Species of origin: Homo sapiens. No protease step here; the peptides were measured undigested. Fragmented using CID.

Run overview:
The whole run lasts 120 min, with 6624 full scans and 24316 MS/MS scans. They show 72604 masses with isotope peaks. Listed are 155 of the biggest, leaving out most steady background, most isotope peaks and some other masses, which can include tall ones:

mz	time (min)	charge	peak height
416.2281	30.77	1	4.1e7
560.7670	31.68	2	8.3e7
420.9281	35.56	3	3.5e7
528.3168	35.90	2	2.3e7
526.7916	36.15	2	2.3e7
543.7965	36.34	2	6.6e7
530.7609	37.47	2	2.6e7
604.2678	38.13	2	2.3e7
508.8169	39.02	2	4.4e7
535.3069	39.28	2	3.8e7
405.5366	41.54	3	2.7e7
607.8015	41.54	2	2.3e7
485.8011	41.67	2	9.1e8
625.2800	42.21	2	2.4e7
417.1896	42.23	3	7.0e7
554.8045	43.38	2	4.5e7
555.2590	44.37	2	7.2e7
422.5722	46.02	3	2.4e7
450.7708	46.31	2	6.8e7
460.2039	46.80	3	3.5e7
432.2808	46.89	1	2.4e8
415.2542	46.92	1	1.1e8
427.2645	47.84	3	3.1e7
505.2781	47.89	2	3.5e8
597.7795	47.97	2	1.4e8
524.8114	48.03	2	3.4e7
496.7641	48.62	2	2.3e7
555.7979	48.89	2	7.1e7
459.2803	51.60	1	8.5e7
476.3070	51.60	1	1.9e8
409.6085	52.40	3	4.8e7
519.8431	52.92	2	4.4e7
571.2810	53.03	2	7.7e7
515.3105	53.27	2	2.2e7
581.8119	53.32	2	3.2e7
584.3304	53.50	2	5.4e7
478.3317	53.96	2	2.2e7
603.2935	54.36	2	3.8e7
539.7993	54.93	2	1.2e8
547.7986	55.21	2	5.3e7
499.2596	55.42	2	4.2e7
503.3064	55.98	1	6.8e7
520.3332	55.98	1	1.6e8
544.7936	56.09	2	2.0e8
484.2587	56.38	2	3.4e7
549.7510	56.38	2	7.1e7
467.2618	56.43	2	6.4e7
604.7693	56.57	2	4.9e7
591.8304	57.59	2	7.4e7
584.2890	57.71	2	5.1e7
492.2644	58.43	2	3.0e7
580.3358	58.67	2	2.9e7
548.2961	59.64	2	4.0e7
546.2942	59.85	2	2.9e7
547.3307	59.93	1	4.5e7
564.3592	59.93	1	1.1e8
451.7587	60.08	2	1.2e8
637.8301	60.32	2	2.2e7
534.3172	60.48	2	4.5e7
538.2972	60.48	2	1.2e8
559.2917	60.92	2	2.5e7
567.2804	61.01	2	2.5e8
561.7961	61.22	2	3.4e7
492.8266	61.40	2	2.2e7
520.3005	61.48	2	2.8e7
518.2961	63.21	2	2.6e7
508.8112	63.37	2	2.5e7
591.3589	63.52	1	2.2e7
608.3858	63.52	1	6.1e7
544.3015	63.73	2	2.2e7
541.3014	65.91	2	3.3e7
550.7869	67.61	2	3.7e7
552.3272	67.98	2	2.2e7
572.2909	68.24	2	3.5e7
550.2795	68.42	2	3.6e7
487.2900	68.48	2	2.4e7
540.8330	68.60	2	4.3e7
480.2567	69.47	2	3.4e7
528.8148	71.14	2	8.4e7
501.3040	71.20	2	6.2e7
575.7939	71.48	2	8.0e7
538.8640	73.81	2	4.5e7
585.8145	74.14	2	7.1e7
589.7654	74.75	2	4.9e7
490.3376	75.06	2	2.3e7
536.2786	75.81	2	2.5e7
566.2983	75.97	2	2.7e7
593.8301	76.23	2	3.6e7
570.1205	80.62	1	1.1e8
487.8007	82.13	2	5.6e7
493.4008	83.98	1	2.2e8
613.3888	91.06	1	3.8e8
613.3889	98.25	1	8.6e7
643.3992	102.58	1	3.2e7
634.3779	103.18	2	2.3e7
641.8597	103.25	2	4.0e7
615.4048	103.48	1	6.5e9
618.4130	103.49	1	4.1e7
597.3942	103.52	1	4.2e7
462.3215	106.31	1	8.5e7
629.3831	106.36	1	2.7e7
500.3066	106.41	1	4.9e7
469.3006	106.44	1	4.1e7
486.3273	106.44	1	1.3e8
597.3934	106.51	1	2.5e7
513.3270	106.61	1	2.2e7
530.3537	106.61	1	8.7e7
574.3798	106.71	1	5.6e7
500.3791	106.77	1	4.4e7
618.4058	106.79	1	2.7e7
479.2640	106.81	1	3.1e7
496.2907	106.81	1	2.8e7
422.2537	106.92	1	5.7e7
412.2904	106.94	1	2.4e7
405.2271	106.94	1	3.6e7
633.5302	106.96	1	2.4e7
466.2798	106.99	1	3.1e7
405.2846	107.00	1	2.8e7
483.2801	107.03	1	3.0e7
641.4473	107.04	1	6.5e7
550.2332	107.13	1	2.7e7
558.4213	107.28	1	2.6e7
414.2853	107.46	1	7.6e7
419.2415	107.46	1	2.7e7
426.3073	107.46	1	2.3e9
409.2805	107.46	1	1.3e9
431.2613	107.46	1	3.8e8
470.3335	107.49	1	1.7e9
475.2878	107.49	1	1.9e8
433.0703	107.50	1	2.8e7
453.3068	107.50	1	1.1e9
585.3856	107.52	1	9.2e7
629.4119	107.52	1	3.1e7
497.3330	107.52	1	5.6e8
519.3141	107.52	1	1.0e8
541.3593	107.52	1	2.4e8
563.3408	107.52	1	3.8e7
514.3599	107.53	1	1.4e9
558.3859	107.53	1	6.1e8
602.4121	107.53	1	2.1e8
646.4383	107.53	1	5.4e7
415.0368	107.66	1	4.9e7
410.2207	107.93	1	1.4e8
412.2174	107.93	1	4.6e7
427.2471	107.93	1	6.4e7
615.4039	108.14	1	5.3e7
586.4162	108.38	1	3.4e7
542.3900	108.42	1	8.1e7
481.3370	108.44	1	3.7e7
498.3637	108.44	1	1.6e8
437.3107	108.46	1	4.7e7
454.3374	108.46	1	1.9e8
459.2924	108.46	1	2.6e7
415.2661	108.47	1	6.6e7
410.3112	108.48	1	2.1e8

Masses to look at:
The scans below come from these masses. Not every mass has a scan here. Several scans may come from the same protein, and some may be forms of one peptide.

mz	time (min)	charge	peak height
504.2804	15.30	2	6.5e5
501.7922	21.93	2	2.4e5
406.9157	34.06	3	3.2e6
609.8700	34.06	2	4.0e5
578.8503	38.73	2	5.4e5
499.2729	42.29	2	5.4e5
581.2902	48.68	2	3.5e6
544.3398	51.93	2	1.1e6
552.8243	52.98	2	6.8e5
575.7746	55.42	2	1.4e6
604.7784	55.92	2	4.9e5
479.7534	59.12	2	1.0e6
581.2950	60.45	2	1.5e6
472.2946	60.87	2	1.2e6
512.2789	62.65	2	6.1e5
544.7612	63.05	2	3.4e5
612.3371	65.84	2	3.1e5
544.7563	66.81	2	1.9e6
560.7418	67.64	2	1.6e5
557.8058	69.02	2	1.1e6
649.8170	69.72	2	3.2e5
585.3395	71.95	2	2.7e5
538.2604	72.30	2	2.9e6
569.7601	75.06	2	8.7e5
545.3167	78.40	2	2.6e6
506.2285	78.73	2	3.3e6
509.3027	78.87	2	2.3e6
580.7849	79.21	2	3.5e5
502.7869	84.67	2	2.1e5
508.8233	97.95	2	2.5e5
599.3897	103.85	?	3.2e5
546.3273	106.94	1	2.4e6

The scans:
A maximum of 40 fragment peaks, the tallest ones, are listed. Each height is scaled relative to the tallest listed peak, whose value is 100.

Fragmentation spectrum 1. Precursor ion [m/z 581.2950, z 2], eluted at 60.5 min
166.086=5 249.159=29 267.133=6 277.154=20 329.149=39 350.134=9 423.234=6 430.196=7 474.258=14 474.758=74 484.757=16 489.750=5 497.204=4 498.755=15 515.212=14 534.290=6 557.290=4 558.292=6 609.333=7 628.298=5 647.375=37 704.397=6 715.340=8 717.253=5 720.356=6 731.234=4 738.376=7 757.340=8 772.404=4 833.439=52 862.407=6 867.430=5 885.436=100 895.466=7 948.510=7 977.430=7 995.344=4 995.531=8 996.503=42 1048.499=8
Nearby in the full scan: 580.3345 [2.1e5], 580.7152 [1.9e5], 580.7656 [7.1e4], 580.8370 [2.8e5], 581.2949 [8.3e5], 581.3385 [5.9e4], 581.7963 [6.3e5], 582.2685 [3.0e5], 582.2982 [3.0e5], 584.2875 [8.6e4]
Fragment assignments:
m/z 166.086: y1 +F
m/z 329.149: y2 +Y
m/z 515.212: y4 +GE
m/z 628.298: y5 +L
m/z 757.340: y6 +E
m/z 885.436: y7 +K
m/z 1048.499: y8 +Y
m/z 277.154: b2 +LY
m/z 534.290: b4 +KE
m/z 647.375: b5 +L
m/z 704.397: b6 +G
m/z 833.439: b7 +E
m/z 996.503: b8 +Y
m/z 498.755: b8++
m/z 497.204: y4-H2O
m/z 867.430: y7-H2O
m/z 489.750: b8-H2O++
m/z 249.159: a2
m/z 350.134: internal GEY
Ranking:
#1 LYKELGEYF (confident)
Another precursor seems to contribute: LYFESVRTF, charge 2, m/z 581.30; its peaks: y2 267.133, y3 423.234, y5 609.333, y6 738.376, b7 895.466

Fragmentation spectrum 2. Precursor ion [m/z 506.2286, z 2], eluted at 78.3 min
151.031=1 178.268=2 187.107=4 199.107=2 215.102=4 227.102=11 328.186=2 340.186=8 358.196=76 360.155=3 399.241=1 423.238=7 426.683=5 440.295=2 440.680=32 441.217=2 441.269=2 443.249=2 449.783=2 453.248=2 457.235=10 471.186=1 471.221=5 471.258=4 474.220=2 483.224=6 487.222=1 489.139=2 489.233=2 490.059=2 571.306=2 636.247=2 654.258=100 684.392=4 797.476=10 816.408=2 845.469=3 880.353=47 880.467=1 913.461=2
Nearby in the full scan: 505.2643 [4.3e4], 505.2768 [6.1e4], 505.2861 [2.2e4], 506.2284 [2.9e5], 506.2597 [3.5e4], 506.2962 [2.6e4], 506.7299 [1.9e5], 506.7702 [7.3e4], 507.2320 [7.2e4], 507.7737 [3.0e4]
Fragment assignments:
m/z 358.196: y3 +PEI
m/z 360.155: b3 +DPF
m/z 654.258: b5 +FM(ox)
m/z 880.353: b7 +PE
m/z 340.186: y3-H2O
m/z 487.222: y4-H2O
m/z 636.247: b5-H2O
m/z 199.107: internal PE-CO
m/z 227.102: internal PE
Ranking:
#1 DPFFM(ox)PEI (fairly confident)

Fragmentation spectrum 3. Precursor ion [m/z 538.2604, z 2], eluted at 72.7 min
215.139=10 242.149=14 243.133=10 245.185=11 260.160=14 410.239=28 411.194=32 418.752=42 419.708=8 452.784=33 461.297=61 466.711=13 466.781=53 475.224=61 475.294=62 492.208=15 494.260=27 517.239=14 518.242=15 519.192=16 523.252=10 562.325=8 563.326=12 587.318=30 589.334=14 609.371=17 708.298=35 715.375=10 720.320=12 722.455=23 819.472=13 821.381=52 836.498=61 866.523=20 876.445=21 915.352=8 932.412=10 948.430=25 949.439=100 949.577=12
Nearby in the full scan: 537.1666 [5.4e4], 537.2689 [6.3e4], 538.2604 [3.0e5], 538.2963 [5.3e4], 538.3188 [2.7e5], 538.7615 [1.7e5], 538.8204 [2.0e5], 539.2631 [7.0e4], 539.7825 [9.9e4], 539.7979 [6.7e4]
Fragment assignments: nothing assigned
Ranking: unidentified

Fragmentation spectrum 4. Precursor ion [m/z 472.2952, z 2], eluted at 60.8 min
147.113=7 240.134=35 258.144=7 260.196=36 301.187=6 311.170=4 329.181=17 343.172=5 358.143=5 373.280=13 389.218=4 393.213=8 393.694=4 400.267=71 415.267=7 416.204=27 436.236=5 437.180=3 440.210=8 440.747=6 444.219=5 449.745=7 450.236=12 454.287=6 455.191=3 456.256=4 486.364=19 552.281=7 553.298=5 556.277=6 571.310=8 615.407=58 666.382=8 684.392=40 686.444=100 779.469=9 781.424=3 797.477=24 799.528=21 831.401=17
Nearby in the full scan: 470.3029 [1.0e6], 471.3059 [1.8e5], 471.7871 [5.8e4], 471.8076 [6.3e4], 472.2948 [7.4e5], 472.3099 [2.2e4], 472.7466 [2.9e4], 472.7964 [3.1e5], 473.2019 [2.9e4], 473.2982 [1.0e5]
Fragment assignments:
m/z 147.113: y1 +K
m/z 260.196: y2 +L
m/z 373.280: y3 +L
m/z 486.364: y4 +I
m/z 615.407: y5 +E
m/z 686.444: y6 +A
m/z 799.528: y7 +L
m/z 400.267: y7++
m/z 258.144: b3 +GSL
m/z 329.181: b4 +A
m/z 571.310: b6 +EI
m/z 684.392: b7 +L
m/z 797.477: b8 +L
m/z 240.134: b3-H2O
m/z 311.170: b4-H2O
m/z 440.210: b5-H2O
m/z 553.298: b6-H2O
m/z 666.382: b7-H2O
m/z 779.469: b8-H2O
m/z 301.187: a4
Ranking:
#1 GSLAEILLK (confident)

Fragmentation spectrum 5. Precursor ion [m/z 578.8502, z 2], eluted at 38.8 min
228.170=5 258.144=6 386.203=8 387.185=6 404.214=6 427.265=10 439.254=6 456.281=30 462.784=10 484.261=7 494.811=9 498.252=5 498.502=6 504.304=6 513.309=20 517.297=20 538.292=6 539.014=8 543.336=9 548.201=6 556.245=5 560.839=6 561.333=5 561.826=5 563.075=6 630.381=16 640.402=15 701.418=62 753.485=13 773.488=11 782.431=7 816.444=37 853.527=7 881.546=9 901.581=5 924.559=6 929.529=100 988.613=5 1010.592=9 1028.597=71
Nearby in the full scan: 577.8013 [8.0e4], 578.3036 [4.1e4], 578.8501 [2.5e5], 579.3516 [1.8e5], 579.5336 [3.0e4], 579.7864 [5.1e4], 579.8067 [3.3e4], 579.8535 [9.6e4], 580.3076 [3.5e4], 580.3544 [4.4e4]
Fragment assignments:
m/z 404.214: y3 +QEK
m/z 517.297: y4 +I
m/z 630.381: y5 +I
m/z 701.418: y6 +A
m/z 816.444: y7 +D
m/z 929.529: y8 +L
m/z 1028.597: y9 +V
m/z 228.170: b2 +KV
m/z 456.281: b4 +LD
m/z 640.402: b6 +AI
m/z 753.485: b7 +I
m/z 881.546: b8 +Q
m/z 1010.592: b9 +E
m/z 258.144: y2-H2O
m/z 386.203: y3-H2O
m/z 387.185: y3-NH3
m/z 439.254: b4-NH3
Ranking:
#1 KVLDAIIQEK (confident)
Another precursor seems to contribute: APSKSRLLATL, charge 2, m/z 578.86; its peaks: y7 773.488, b8 853.527, y8 901.581, b9 924.559, y9 988.613

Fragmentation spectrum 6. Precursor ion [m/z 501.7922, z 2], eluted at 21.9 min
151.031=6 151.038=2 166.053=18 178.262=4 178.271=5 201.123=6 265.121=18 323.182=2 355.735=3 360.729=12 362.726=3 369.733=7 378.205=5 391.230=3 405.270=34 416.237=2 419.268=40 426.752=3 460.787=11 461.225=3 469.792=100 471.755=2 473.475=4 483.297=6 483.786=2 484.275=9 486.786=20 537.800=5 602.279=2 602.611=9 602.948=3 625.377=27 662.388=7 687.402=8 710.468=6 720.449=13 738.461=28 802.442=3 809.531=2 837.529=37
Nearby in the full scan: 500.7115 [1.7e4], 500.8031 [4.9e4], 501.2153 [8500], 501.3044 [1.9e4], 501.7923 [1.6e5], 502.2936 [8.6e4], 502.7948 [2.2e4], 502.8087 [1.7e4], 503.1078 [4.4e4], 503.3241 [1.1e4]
Fragment assignments:
m/z 166.053: y1 +M(ox)
m/z 265.121: y2 +V
m/z 378.205: y3 +I
m/z 662.388: y6 +VGK
m/z 625.377: b6
m/z 738.461: b7 +I
m/z 369.733: b7++
m/z 837.529: b8 +V
m/z 419.268: b8++
m/z 201.123: y2-CH4SO
m/z 323.182: b3-H2O
m/z 720.449: b7-H2O
m/z 360.729: b7-H2O++
m/z 710.468: a7
m/z 809.531: a8
m/z 469.792: prec-CH4SO++
Ranking:
#1 SPRVGKIVM(ox) (confident)

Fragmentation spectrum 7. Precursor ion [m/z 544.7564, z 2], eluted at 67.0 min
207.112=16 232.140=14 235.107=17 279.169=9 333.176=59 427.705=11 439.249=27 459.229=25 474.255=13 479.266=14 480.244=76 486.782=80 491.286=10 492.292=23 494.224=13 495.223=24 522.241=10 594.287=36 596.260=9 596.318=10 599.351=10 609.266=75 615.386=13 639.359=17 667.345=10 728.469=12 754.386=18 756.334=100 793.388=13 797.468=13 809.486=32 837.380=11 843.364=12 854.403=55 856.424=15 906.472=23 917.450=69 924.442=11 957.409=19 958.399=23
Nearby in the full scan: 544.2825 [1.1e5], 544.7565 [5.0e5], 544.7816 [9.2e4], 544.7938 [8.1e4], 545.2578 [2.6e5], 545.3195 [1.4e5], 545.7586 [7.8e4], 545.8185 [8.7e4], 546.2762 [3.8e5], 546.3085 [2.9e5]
Fragment assignments:
m/z 333.176: y3 +SNL
m/z 480.244: y4 +F
m/z 594.287: y5 +N
m/z 854.403: y7 +PY
m/z 235.107: b2 +AY
m/z 495.223: b4 +PY
m/z 609.266: b5 +N
m/z 756.334: b6 +F
m/z 843.364: b7 +S
m/z 957.409: b8 +N
m/z 837.380: y7-NH3
m/z 207.112: a2
Ranking:
#1 AYPYNFSNL (confident)
Another precursor seems to contribute: AVYDFFIGR, charge 2, m/z 544.28; its peaks: y2 232.140, y4 492.292, y5 639.359, y6 754.386, b7 856.424, y7 917.450

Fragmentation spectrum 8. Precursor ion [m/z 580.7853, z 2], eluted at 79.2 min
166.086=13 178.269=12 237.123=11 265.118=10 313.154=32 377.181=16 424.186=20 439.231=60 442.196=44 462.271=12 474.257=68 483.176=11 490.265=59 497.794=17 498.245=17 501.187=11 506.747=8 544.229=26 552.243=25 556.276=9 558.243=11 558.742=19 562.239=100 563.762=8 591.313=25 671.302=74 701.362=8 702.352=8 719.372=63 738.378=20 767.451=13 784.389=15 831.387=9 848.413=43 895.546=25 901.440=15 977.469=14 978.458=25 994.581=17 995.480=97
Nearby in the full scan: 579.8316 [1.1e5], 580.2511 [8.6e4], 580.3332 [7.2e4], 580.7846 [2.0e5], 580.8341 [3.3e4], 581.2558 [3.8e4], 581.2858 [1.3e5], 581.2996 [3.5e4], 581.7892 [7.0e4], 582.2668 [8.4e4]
Fragment assignments:
m/z 166.086: y1 +F
m/z 313.154: y2 +F
m/z 442.196: y3 +E
m/z 671.302: y5 +TQ
m/z 784.389: y6 +L
m/z 377.181: b3 +VYN
m/z 490.265: b4 +L
m/z 591.313: b5 +T
m/z 719.372: b6 +Q
m/z 848.413: b7 +E
m/z 995.480: b8 +F
m/z 424.186: y3-H2O
m/z 552.243: y4-H2O
m/z 701.362: b6-H2O
m/z 831.387: b7-NH3
m/z 977.469: b8-H2O
m/z 978.458: b8-NH3
m/z 462.271: a4
Ranking:
#1 VYNLTQEFF (confident)

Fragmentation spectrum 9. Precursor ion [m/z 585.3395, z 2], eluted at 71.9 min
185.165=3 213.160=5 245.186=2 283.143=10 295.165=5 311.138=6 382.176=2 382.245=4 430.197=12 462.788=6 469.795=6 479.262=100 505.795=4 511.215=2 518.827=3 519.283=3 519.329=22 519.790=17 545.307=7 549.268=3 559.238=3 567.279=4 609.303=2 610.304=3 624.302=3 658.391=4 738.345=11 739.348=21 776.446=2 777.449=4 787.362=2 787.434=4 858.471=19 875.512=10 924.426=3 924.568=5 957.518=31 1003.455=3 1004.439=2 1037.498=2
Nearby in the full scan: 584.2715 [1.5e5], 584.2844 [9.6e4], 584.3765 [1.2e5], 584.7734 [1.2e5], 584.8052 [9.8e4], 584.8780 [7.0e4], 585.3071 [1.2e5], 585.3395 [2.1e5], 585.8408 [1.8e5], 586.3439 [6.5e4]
Fragment assignments:
m/z 295.165: y2 +YL
m/z 957.518: y7
m/z 479.262: y7++
m/z 213.160: b2 +VL
m/z 875.512: b7
m/z 519.790: b8++ +Y
m/z 185.165: a2
Ranking:
#1 VLPVRYFYL (fairly confident)
Another precursor seems to contribute: FYAELYHII, charge 2, m/z 584.81; its peaks: y2 245.186, b2 311.138, b3 382.176, y3 382.245, b4 511.215, y4 545.307, b5 624.302, y5 658.391, b6 787.362, y6 787.434, y7 858.471, b7 924.426

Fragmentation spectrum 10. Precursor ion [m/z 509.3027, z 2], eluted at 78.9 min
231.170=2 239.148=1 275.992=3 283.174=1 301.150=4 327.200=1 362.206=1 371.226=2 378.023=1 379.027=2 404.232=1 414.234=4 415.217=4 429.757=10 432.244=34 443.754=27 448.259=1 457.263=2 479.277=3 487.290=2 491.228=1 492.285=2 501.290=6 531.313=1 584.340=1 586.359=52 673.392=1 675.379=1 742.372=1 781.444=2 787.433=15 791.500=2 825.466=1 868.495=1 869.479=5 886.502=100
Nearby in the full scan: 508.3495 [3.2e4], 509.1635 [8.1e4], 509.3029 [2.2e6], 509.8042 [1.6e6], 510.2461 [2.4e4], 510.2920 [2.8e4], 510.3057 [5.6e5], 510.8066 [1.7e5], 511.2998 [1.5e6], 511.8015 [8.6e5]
Fragment assignments:
m/z 231.170: y2 +VI
m/z 432.244: y4 +SN
m/z 531.313: y5 +V
m/z 487.290: b4
m/z 586.359: b5 +V
m/z 673.392: b6 +S
m/z 787.433: b7 +N
m/z 886.502: b8 +V
m/z 327.200: y3-H2O
m/z 414.234: y4-H2O
m/z 415.217: y4-NH3
m/z 868.495: b8-H2O
m/z 869.479: b8-NH3
m/z 301.150: internal VSN
Ranking:
#1 LPYLVSNVI (confident)

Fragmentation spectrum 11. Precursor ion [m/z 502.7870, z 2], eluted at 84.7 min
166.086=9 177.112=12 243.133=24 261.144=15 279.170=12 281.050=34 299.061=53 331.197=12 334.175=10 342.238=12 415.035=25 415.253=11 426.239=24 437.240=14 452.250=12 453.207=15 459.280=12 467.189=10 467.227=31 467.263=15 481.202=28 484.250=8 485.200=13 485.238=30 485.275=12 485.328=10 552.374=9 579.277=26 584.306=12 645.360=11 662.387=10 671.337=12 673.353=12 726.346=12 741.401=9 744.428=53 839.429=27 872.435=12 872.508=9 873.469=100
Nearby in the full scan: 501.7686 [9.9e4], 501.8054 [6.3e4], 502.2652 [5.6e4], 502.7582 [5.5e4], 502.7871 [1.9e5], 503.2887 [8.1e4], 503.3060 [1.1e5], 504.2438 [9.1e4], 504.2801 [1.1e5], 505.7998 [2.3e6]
Fragment assignments:
m/z 261.144: y2 +EI
m/z 645.360: b6
m/z 744.428: b7 +V
m/z 873.469: b8 +E
m/z 243.133: y2-H2O
Ranking:
#1 FPLSSIVEI (fairly confident)
#2 AYPTLVVEL (doubtful)
Another sequence also explains some of the peaks.
Another precursor seems to contribute: GYISSAFLF, charge 2, m/z 502.76; its peaks: y1 166.086, y2 279.170, b3 334.175, y3 426.239, b6 579.277, y5 584.306, y6 671.337, b7 726.346, b8 839.429

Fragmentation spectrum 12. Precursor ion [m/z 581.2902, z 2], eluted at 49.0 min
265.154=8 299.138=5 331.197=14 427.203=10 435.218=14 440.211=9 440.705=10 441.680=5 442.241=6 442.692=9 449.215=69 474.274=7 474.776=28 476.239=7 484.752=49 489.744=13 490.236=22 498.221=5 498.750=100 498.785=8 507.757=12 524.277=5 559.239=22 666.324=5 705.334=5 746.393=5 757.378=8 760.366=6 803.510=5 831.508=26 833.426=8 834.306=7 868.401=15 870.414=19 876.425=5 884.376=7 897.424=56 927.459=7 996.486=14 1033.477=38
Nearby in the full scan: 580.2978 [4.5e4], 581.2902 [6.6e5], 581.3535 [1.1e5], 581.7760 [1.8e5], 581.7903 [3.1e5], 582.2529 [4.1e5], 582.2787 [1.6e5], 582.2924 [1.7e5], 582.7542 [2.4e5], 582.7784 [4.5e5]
Fragment assignments:
m/z 265.154: y2 +VF
m/z 666.324: y5 +YTH
m/z 870.414: y7 +GF
m/z 1033.477: y8 +Y
m/z 760.366: b6
m/z 897.424: b7 +H
m/z 449.215: b7++
m/z 996.486: b8 +V
m/z 498.750: b8++
m/z 440.211: b7-H2O++
m/z 440.705: b7-NH3++
m/z 489.744: b8-H2O++
m/z 490.236: b8-NH3++
Ranking:
#1 KYGFYTHVF (confident)

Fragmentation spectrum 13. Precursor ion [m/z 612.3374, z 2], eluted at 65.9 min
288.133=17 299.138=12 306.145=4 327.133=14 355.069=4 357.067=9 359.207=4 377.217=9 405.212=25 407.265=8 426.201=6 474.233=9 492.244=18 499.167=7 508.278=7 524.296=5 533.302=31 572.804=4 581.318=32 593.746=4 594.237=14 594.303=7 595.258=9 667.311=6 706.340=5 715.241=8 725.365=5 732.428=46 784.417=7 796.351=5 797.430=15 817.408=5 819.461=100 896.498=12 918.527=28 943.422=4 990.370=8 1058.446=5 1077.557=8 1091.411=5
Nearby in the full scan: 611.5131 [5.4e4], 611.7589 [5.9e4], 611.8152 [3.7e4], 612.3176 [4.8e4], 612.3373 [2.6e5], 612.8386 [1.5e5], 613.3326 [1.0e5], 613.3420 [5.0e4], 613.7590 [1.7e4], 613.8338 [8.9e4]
Fragment assignments:
m/z 407.265: y3 +FLK
m/z 732.428: y6 +PEV
m/z 819.461: y7 +S
m/z 918.527: y8 +V
m/z 533.302: y9++ +F
m/z 306.145: b3 +GTF
m/z 405.212: b4 +V
m/z 492.244: b5 +S
m/z 817.408: b8 +PEV
m/z 1077.557: b10 +FL
m/z 524.296: y9-H2O++
m/z 288.133: b3-H2O
m/z 474.233: b5-H2O
m/z 377.217: a4
Ranking:
#1 GTFVSPEVFLK (confident)
Another precursor seems to contribute: YYVWLQHTL, charge 2, m/z 611.82; its peaks: b2 327.133, b3 426.201, b5 725.365, y6 797.430, y7 896.498

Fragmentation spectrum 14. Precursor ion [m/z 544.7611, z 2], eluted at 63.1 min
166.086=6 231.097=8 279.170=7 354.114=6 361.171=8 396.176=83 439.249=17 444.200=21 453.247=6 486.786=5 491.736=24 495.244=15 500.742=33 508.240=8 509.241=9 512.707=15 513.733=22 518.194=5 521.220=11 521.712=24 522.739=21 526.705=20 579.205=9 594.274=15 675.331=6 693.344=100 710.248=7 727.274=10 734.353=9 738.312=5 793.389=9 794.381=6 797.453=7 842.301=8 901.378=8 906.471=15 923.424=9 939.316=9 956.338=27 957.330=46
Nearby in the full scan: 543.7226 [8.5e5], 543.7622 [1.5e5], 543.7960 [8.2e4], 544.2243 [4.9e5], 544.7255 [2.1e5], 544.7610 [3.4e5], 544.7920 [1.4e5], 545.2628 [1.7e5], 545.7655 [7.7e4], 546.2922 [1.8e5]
Fragment assignments:
m/z 166.086: y1 +F
m/z 396.176: y3 +TE
m/z 495.244: y4 +V
m/z 594.274: b5
m/z 693.344: b6 +V
m/z 675.331: b6-H2O
Ranking:
#1 TYTEVVTEF (confident)

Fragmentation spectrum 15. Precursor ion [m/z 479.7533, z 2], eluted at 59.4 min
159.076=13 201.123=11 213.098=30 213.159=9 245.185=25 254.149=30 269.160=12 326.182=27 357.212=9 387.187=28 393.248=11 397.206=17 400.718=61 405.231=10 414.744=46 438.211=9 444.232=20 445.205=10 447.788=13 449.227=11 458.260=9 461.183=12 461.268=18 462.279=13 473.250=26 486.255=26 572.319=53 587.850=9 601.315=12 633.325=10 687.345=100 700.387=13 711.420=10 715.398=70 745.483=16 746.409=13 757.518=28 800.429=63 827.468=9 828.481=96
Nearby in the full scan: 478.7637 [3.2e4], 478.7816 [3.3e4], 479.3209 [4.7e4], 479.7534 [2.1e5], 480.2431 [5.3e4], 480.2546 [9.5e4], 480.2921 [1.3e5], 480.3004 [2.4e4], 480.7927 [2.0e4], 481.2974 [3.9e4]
Fragment assignments:
m/z 213.098: y2 +GH
m/z 326.182: y3 +L
m/z 473.250: y4 +F
m/z 572.319: y5 +V
m/z 687.345: y6 +D
m/z 800.429: y7 +L
m/z 400.718: y7++
m/z 444.232: y8++ +S
m/z 159.076: b2 +AS
m/z 387.187: b4 +LD
m/z 486.255: b5 +V
m/z 633.325: b6 +F
m/z 746.409: b7 +L
m/z 254.149: b3-H2O
m/z 458.260: a5
m/z 201.123: internal SL
Ranking:
#1 ASLDVFLGH (confident)

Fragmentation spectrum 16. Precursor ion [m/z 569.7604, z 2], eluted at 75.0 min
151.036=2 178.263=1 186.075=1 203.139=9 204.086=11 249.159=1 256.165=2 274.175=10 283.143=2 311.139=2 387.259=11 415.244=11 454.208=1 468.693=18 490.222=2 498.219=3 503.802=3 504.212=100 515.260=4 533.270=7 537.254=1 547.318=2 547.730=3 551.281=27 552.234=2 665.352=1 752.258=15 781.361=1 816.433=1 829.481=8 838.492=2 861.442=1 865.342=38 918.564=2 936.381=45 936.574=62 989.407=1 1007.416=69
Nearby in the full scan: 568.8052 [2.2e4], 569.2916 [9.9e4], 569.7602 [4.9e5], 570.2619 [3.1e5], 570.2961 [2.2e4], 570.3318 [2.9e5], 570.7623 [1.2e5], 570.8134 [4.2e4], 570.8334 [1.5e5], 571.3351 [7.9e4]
Fragment assignments:
m/z 203.139: y2 +AL
m/z 274.175: y3 +A
m/z 387.259: y4 +L
m/z 665.352: y6 +DY
m/z 752.258: b5
m/z 865.342: b6 +L
m/z 936.381: b7 +A
m/z 1007.416: b8 +A
m/z 256.165: y3-H2O
m/z 989.407: b8-H2O
Ranking:
#1 YYM(ox)DYLAAL (confident)

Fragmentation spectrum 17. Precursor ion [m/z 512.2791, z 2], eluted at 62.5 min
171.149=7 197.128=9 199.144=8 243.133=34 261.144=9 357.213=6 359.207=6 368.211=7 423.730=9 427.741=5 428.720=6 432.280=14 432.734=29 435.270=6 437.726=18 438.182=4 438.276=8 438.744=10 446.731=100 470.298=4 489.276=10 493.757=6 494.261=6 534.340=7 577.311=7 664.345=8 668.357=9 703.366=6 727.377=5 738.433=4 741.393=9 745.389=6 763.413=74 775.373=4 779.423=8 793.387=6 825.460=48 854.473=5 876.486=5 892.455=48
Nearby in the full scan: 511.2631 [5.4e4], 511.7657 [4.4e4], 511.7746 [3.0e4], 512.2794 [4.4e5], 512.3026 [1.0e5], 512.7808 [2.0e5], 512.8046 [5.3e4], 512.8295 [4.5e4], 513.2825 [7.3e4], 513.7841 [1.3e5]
Fragment assignments:
m/z 261.144: y2 +EL
m/z 779.423: y7
m/z 876.486: y8 +P
m/z 438.744: y8++
m/z 577.311: b5
m/z 664.345: b6 +S
m/z 763.413: b7 +V
m/z 892.455: b8 +E
m/z 446.731: b8++
m/z 243.133: y2-H2O
m/z 437.726: b8-H2O++
Ranking:
#1 FPKGFSVEL (confident)

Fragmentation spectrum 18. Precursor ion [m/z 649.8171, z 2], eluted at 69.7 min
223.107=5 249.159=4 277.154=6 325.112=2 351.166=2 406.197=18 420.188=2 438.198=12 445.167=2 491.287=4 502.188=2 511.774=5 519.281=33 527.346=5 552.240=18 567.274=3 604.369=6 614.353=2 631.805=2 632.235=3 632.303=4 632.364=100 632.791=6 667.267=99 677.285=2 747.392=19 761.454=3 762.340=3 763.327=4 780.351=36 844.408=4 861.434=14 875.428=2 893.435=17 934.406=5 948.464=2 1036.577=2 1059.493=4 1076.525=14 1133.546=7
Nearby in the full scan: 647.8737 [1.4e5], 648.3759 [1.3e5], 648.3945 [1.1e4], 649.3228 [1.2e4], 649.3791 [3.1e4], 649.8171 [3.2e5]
Fragment assignments:
m/z 223.107: y2 +GF
m/z 351.166: y3 +Q
m/z 438.198: y4 +S
m/z 552.240: y5 +N
m/z 667.267: y6 +D
m/z 780.351: y7 +I
m/z 893.435: y8 +I
m/z 277.154: b2 +IY
m/z 406.197: b3 +E
m/z 519.281: b4 +I
m/z 632.364: b5 +I
m/z 747.392: b6 +D
m/z 861.434: b7 +N
m/z 948.464: b8 +S
m/z 1076.525: b9 +Q
m/z 1133.546: b10 +G
m/z 420.188: y4-H2O
m/z 762.340: y7-H2O
m/z 763.327: y7-NH3
m/z 875.428: y8-H2O
m/z 614.353: b5-H2O
m/z 844.408: b7-NH3
m/z 1059.493: b9-NH3
m/z 249.159: a2
m/z 491.287: a4
m/z 604.369: a5
m/z 445.167: internal DNSQ
Ranking:
#1 IYEIIDNSQGF (confident)

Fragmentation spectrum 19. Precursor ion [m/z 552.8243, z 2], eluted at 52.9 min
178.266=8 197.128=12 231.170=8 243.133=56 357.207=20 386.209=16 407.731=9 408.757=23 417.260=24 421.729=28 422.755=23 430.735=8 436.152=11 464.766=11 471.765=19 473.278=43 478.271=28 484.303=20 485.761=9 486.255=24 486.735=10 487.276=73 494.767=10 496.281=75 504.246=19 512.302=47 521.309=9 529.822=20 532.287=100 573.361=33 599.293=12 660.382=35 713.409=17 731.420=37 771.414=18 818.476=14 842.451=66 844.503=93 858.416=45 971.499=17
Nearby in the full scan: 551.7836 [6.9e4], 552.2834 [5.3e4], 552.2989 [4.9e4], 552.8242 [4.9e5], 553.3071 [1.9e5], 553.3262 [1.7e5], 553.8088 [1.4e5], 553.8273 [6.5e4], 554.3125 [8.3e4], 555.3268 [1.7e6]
Fragment assignments:
m/z 573.361: y5
m/z 417.260: b3 +RFL
m/z 532.287: b4 +D
m/z 660.382: b5 +K
m/z 731.420: b6 +A
m/z 844.503: b7 +L
m/z 422.755: b7++
m/z 487.276: b8++ +E
m/z 243.133: y2-H2O
m/z 713.409: b6-H2O
m/z 357.207: b6-H2O++
m/z 478.271: b8-H2O++
Ranking:
#1 RFLDKALEL (confident)

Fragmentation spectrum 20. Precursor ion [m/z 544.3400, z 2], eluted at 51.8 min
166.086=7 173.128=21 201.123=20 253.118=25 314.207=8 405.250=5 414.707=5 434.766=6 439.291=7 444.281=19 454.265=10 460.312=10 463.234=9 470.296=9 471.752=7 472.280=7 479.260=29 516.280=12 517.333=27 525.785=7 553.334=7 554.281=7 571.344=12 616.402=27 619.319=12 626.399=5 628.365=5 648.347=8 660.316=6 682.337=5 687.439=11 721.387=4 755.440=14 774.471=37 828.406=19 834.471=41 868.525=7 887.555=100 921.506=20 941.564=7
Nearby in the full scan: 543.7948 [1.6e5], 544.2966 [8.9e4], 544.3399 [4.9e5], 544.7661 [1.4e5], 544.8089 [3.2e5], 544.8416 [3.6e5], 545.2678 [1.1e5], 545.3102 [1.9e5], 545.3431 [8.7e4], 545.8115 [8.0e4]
Fragment assignments:
m/z 460.312: y4
m/z 517.333: y5 +G
m/z 616.402: y6 +V
m/z 687.439: y7 +A
m/z 774.471: y8 +S
m/z 887.555: y9 +I
m/z 444.281: y9++
m/z 201.123: b2 +TV
m/z 314.207: b3 +I
m/z 472.280: b5 +SA
m/z 571.344: b6 +V
m/z 628.365: b7 +G
m/z 941.564: b10 +TIV
m/z 454.265: b5-H2O
m/z 553.334: b6-H2O
m/z 173.128: a2
Ranking:
#1 TVISAVGTIVK (confident)
Another precursor seems to contribute: KYLQSTISF, charge 2, m/z 543.80; its peaks: y1 166.086, y2 253.118, b3 405.250, y5 554.281, y6 682.337, b6 721.387, b7 834.471, b8 921.506

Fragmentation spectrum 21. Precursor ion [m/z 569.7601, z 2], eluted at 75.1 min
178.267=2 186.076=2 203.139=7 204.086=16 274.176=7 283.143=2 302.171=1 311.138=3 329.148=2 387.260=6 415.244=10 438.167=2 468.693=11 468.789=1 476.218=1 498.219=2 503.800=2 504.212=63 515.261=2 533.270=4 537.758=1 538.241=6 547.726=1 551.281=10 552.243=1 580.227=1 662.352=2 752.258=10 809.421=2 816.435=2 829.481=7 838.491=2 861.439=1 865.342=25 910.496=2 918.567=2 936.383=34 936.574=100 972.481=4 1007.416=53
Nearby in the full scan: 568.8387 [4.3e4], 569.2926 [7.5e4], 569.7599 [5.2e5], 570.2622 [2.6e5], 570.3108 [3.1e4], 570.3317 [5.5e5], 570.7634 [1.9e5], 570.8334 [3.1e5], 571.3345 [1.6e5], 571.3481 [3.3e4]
Same precursor as scan 16 and at about the same time. The peaks in common include that scan's b5, b6, b7, b8, y2, y3 and y4.
Fragment assignments:
m/z 203.139: y2 +AL
m/z 274.176: y3 +A
m/z 387.260: y4 +L
m/z 752.258: b5
m/z 865.342: b6 +L
m/z 936.383: b7 +A
m/z 1007.416: b8 +A
m/z 537.758: prec-CH4SO++
Ranking:
#1 YYM(ox)DYLAAL (confident)
Another precursor seems to contribute: KSFEGLFYF, charge 2, m/z 569.28; its peaks: y2 329.148, y3 476.218, b6 662.352, b7 809.421, b8 972.481

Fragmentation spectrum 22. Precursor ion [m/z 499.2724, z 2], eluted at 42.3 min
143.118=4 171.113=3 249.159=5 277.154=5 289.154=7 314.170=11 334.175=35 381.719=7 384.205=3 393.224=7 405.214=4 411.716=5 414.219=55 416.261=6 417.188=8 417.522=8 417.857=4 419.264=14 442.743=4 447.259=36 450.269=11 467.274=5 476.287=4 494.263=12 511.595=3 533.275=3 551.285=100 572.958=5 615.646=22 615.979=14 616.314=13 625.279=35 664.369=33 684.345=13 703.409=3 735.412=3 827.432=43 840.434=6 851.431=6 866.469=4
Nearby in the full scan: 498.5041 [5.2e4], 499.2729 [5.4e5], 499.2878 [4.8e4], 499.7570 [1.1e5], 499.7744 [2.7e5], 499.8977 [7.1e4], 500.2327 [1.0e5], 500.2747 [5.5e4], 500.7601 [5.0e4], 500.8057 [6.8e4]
Fragment assignments:
m/z 494.263: y4
m/z 551.285: y5 +G
m/z 664.369: y6 +I
m/z 827.432: y7 +Y
m/z 414.219: y7++
m/z 171.113: b2 +GI
m/z 334.175: b3 +Y
m/z 447.259: b4 +I
m/z 851.431: b8
m/z 533.275: y5-H2O
m/z 405.214: y7-H2O++
m/z 143.118: a2
m/z 419.264: a4
m/z 467.274: prec-CH4SO++
m/z 249.159: internal IY-CO
m/z 277.154: internal IY
Ranking:
#1 GIYIGSIM(ox)K (confident)

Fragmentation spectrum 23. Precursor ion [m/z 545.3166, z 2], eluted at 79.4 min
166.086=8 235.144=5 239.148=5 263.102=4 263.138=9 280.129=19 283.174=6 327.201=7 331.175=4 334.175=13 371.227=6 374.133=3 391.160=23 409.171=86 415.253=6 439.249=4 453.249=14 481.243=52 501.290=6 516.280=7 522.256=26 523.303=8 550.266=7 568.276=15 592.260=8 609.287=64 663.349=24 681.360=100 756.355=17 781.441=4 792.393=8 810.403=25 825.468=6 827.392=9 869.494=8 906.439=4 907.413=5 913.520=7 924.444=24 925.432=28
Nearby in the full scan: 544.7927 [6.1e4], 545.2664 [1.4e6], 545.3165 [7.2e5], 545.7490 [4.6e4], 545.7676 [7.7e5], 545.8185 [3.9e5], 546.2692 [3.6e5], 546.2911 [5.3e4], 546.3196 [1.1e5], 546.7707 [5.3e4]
Fragment assignments: nothing assigned
Ranking: unknown
A peptide near this m/z would explain some peaks: VYAFSIENF, charge 2, m/z 545.27; its peaks: y1 166.086, b2 263.138, y2 280.129, b3 334.175, y3 409.171, b4 481.243, y4 522.256, b5 568.276, y5 609.287, b6 681.360, y6 756.355, b7 810.403, y7 827.392, b8 924.444

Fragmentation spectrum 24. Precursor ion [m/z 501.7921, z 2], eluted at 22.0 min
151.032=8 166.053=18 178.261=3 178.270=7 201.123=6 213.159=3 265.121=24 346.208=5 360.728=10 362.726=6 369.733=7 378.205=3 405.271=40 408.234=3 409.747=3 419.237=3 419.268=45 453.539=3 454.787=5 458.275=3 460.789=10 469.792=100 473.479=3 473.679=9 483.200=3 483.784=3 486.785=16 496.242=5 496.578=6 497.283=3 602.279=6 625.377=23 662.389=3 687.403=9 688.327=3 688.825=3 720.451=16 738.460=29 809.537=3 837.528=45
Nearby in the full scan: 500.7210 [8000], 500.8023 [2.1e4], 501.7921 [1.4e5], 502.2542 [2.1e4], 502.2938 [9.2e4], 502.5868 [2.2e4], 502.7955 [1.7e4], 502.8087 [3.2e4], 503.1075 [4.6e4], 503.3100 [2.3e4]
Same precursor as scan 6 and at about the same time. Recurring here: scan 6's b7, b7++, b8, b8++, y1, y2, y3 and y6.
Fragment assignments:
m/z 166.053: y1 +M(ox)
m/z 265.121: y2 +V
m/z 378.205: y3 +I
m/z 662.389: y6 +VGK
m/z 409.747: y7++ +R
m/z 458.275: y8++ +P
m/z 497.283: b5
m/z 625.377: b6 +K
m/z 738.460: b7 +I
m/z 369.733: b7++
m/z 837.528: b8 +V
m/z 419.268: b8++
m/z 201.123: y2-CH4SO
m/z 720.451: b7-H2O
m/z 360.728: b7-H2O++
m/z 809.537: a8
m/z 469.792: prec-CH4SO++
m/z 213.159: internal IV
Ranking:
#1 SPRVGKIVM(ox) (confident)

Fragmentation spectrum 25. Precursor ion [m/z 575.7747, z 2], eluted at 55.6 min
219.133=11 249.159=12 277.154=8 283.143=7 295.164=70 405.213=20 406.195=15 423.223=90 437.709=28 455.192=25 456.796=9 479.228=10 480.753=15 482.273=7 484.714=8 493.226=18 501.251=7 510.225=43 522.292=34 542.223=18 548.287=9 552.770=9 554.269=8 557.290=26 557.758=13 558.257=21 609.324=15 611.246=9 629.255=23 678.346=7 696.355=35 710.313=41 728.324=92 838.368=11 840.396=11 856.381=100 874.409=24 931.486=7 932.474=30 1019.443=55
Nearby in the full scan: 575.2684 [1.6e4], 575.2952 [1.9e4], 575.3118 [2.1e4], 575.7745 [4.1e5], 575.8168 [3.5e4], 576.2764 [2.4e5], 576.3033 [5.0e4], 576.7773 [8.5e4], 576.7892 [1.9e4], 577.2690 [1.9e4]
Fragment assignments:
m/z 295.164: y2 +YL
m/z 423.223: y3 +Q
m/z 522.292: y4 +V
m/z 609.324: y5 +S
m/z 696.355: y6 +S
m/z 455.192: b3 +YYQ
m/z 542.223: b4 +S
m/z 629.255: b5 +S
m/z 728.324: b6 +V
m/z 856.381: b7 +Q
m/z 1019.443: b8 +Y
m/z 277.154: y2-H2O
m/z 405.213: y3-H2O
m/z 406.195: y3-NH3
m/z 678.346: y6-H2O
m/z 611.246: b5-H2O
m/z 710.313: b6-H2O
m/z 838.368: b7-H2O
Ranking:
#1 YYQSSVQYL (confident)

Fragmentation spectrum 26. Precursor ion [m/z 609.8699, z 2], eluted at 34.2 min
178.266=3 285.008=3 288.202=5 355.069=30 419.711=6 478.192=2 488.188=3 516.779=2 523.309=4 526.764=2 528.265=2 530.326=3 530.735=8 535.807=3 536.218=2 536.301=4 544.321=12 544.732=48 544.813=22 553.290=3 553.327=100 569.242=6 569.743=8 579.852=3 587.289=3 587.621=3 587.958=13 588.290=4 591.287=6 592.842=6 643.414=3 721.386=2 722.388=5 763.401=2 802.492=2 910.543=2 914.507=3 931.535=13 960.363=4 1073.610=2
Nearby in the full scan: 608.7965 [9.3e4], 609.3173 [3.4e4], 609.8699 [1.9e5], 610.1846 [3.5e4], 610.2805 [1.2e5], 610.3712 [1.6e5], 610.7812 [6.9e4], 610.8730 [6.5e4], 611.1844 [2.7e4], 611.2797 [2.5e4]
Fragment assignments:
m/z 288.202: y2 +RL
m/z 530.326: y4 +LE
m/z 643.414: y5 +I
m/z 802.492: b6
m/z 931.535: b7 +E
m/z 544.321: b8++ +R
m/z 910.543: y7-NH3
m/z 1073.610: y8-NH3
m/z 914.507: b7-NH3
m/z 535.807: b8-NH3++
Ranking:
#1 KYQRILERL (fairly confident)

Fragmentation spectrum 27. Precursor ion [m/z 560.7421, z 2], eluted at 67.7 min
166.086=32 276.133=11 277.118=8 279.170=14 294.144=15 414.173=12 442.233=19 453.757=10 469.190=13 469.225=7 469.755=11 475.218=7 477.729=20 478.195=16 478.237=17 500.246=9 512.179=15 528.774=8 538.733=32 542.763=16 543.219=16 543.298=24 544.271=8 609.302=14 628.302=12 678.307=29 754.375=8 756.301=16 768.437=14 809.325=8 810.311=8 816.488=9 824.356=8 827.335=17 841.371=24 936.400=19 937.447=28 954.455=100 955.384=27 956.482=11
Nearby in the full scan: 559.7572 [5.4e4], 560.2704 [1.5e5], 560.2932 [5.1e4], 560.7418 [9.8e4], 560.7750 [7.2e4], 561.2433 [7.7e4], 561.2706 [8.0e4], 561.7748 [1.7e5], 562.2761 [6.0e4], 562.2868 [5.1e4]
Fragment assignments:
m/z 166.086: y1 +F
m/z 294.144: y2 +Q
m/z 609.302: y5 +PFA
m/z 512.179: b4
m/z 756.301: b6 +PF
m/z 827.335: b7 +A
m/z 276.133: y2-H2O
m/z 277.118: y2-NH3
m/z 809.325: b7-H2O
m/z 810.311: b7-NH3
Ranking:
#1 NYM(ox)SPFAQF (confident)

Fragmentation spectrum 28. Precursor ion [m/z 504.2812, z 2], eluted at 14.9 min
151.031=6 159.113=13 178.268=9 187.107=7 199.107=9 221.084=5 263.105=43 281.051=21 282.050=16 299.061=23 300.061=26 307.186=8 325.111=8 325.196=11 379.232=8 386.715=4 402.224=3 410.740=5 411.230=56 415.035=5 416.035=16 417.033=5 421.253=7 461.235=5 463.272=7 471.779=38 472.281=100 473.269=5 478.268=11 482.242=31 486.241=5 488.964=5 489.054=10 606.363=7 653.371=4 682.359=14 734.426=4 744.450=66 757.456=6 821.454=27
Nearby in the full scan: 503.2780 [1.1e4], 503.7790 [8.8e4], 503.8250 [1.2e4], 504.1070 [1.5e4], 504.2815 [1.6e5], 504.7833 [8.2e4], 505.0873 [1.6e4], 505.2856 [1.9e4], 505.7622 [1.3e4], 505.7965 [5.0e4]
Fragment assignments:
m/z 478.268: y4
m/z 606.363: y5 +K
m/z 734.426: y6 +Q
m/z 821.454: y7 +S
m/z 411.230: y7++
m/z 187.107: b2 +SV
m/z 757.456: y7-CH4SO
m/z 379.232: y7-CH4SO++
m/z 402.224: y7-H2O++
m/z 159.113: a2
m/z 472.281: prec-CH4SO++
Ranking:
#1 SVSQKLM(ox)AK (confident)

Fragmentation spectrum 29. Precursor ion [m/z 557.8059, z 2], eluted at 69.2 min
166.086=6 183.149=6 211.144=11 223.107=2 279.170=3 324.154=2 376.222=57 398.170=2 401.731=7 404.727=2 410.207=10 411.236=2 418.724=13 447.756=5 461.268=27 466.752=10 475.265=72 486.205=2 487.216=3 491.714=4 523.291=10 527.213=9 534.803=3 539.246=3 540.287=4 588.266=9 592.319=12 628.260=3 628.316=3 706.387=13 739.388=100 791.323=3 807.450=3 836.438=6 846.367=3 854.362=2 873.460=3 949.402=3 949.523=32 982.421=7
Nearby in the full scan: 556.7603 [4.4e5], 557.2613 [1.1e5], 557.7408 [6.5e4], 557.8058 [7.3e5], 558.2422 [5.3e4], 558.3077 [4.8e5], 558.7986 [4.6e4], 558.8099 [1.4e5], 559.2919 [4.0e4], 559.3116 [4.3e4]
Fragment assignments:
m/z 166.086: y1 +F
m/z 279.170: y2 +L
m/z 376.222: y3 +P
m/z 523.291: y4 +F
m/z 873.460: y7 +NHV
m/z 592.319: b5
m/z 739.388: b6 +F
m/z 836.438: b7 +P
m/z 418.724: b7++
m/z 949.523: b8 +L
m/z 475.265: b8++
m/z 410.207: b7-NH3++
m/z 466.752: b8-NH3++
m/z 183.149: internal PL-CO
m/z 211.144: internal PL
Ranking:
#1 LQNHVFPLF (confident)

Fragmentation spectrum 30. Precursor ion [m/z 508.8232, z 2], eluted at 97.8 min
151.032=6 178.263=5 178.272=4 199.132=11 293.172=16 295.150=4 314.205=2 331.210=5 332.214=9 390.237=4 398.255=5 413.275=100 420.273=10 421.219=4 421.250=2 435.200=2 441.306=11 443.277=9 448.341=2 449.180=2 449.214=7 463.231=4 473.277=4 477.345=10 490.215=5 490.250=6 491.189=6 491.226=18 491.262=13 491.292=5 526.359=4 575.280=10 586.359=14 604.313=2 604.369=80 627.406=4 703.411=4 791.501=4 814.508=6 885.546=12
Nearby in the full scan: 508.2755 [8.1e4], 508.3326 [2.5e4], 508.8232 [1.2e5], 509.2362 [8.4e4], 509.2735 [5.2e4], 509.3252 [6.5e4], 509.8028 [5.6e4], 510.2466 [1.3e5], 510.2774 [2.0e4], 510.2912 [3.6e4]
Fragment assignments:
m/z 413.275: y4
m/z 526.359: y5 +L
m/z 627.406: y6 +T
m/z 390.237: b3 +LYI
m/z 604.369: b5 +TL
m/z 814.508: b7 +PL
m/z 885.546: b8 +A
m/z 473.277: b4-H2O
m/z 586.359: b5-H2O
Ranking:
#1 LYITLPLAL (confident)

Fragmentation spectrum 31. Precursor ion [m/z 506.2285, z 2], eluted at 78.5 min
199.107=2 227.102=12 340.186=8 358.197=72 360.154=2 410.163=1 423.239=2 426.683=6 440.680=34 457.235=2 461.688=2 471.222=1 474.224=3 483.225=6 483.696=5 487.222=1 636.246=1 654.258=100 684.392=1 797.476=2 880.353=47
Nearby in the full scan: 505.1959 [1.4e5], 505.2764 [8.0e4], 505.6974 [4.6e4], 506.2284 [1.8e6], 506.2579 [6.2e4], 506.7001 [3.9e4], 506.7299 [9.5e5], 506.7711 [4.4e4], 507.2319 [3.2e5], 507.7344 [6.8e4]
The same precursor as scan 2 and at about the same time. The peaks in common include that scan's b3, b5, b7 and y3.
Fragment assignments:
m/z 358.197: y3 +PEI
m/z 360.154: b3 +DPF
m/z 654.258: b5 +FM(ox)
m/z 880.353: b7 +PE
m/z 340.186: y3-H2O
m/z 487.222: y4-H2O
m/z 636.246: b5-H2O
m/z 199.107: internal PE-CO
m/z 227.102: internal PE
Ranking:
#1 DPFFM(ox)PEI (fairly confident)

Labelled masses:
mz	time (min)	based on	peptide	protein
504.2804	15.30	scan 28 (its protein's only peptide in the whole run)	SVSQKLM(ox)AK	CMTR1 (rests on one peptide)
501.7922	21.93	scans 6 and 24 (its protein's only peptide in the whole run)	SPRVGKIVM(ox)	ALDH3B1 (or a close relative) (rests on one peptide)
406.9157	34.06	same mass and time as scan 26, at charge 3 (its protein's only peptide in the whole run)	KYQRILERL	OPA1 (rests on one peptide)
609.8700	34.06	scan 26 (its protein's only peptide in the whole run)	KYQRILERL	OPA1 (rests on one peptide)
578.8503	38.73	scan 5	KVLDAIIQEK	SMC4
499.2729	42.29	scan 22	GIYIGSIM(ox)K	DVL3 (or a close relative)
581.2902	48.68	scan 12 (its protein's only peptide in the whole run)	KYGFYTHVF	F2 (rests on one peptide)
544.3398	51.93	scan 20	TVISAVGTIVK	SAP30BP
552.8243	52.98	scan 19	RFLDKALEL	PSAT1
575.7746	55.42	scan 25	YYQSSVQYL	DNAAF5
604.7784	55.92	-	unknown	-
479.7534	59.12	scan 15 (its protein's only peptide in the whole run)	ASLDVFLGH	C1R (rests on one peptide)
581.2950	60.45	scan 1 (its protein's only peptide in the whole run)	LYKELGEYF	DIAPH1 (rests on one peptide)
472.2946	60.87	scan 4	GSLAEILLK	IPO7 (or a close relative)
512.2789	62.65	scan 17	FPKGFSVEL	LRRC42
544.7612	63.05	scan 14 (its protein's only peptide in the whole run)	TYTEVVTEF	AEBP1 (rests on one peptide)
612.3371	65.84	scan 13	GTFVSPEVFLK	DNAAF5
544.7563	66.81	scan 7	AYPYNFSNL	ZBTB4
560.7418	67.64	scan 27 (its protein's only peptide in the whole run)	NYM(ox)SPFAQF	PPTC7 (rests on one peptide)
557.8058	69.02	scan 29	LQNHVFPLF	IPO7
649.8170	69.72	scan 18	IYEIIDNSQGF	PSAT1
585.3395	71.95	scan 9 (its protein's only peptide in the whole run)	VLPVRYFYL	POGLUT3 (rests on one peptide)
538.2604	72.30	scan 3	unknown	-
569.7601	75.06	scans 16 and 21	YYM(ox)DYLAAL	PSMB2
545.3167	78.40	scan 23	likely a PEG-type polymer or detergent, in a series with steps of C2H4O	-
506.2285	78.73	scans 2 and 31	DPFFM(ox)PEI	ZC3HAV1
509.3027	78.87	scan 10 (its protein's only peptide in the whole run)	LPYLVSNVI	PSMC3 (rests on one peptide)
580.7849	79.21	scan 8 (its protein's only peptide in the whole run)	VYNLTQEFF	SMOX (rests on one peptide)
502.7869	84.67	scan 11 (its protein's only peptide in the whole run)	FPLSSIVEI	SNAP47 (rests on one peptide)
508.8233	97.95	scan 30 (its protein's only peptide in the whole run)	LYITLPLAL	CERS2 (rests on one peptide)
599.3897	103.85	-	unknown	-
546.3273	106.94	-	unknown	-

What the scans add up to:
- Scans 4 and 29: 2 peptides of Importin-7 (IPO7, O95373). These scans cover residues 437-445 and 457-465 of its 1038 residues. 1 of the peptides could also come from a close relative.
- Scans 13 and 25: 2 peptides of Dynein axonemal assembly factor 5 (DNAAF5, Q86Y56). These scans cover residues 428-438 and 782-790 of its 855 residues.
- Scans 18 and 19: 2 peptides of Phosphoserine aminotransferase (PSAT1, Q9Y617). These scans cover residues 278-288 and 319-327 of its 370 residues.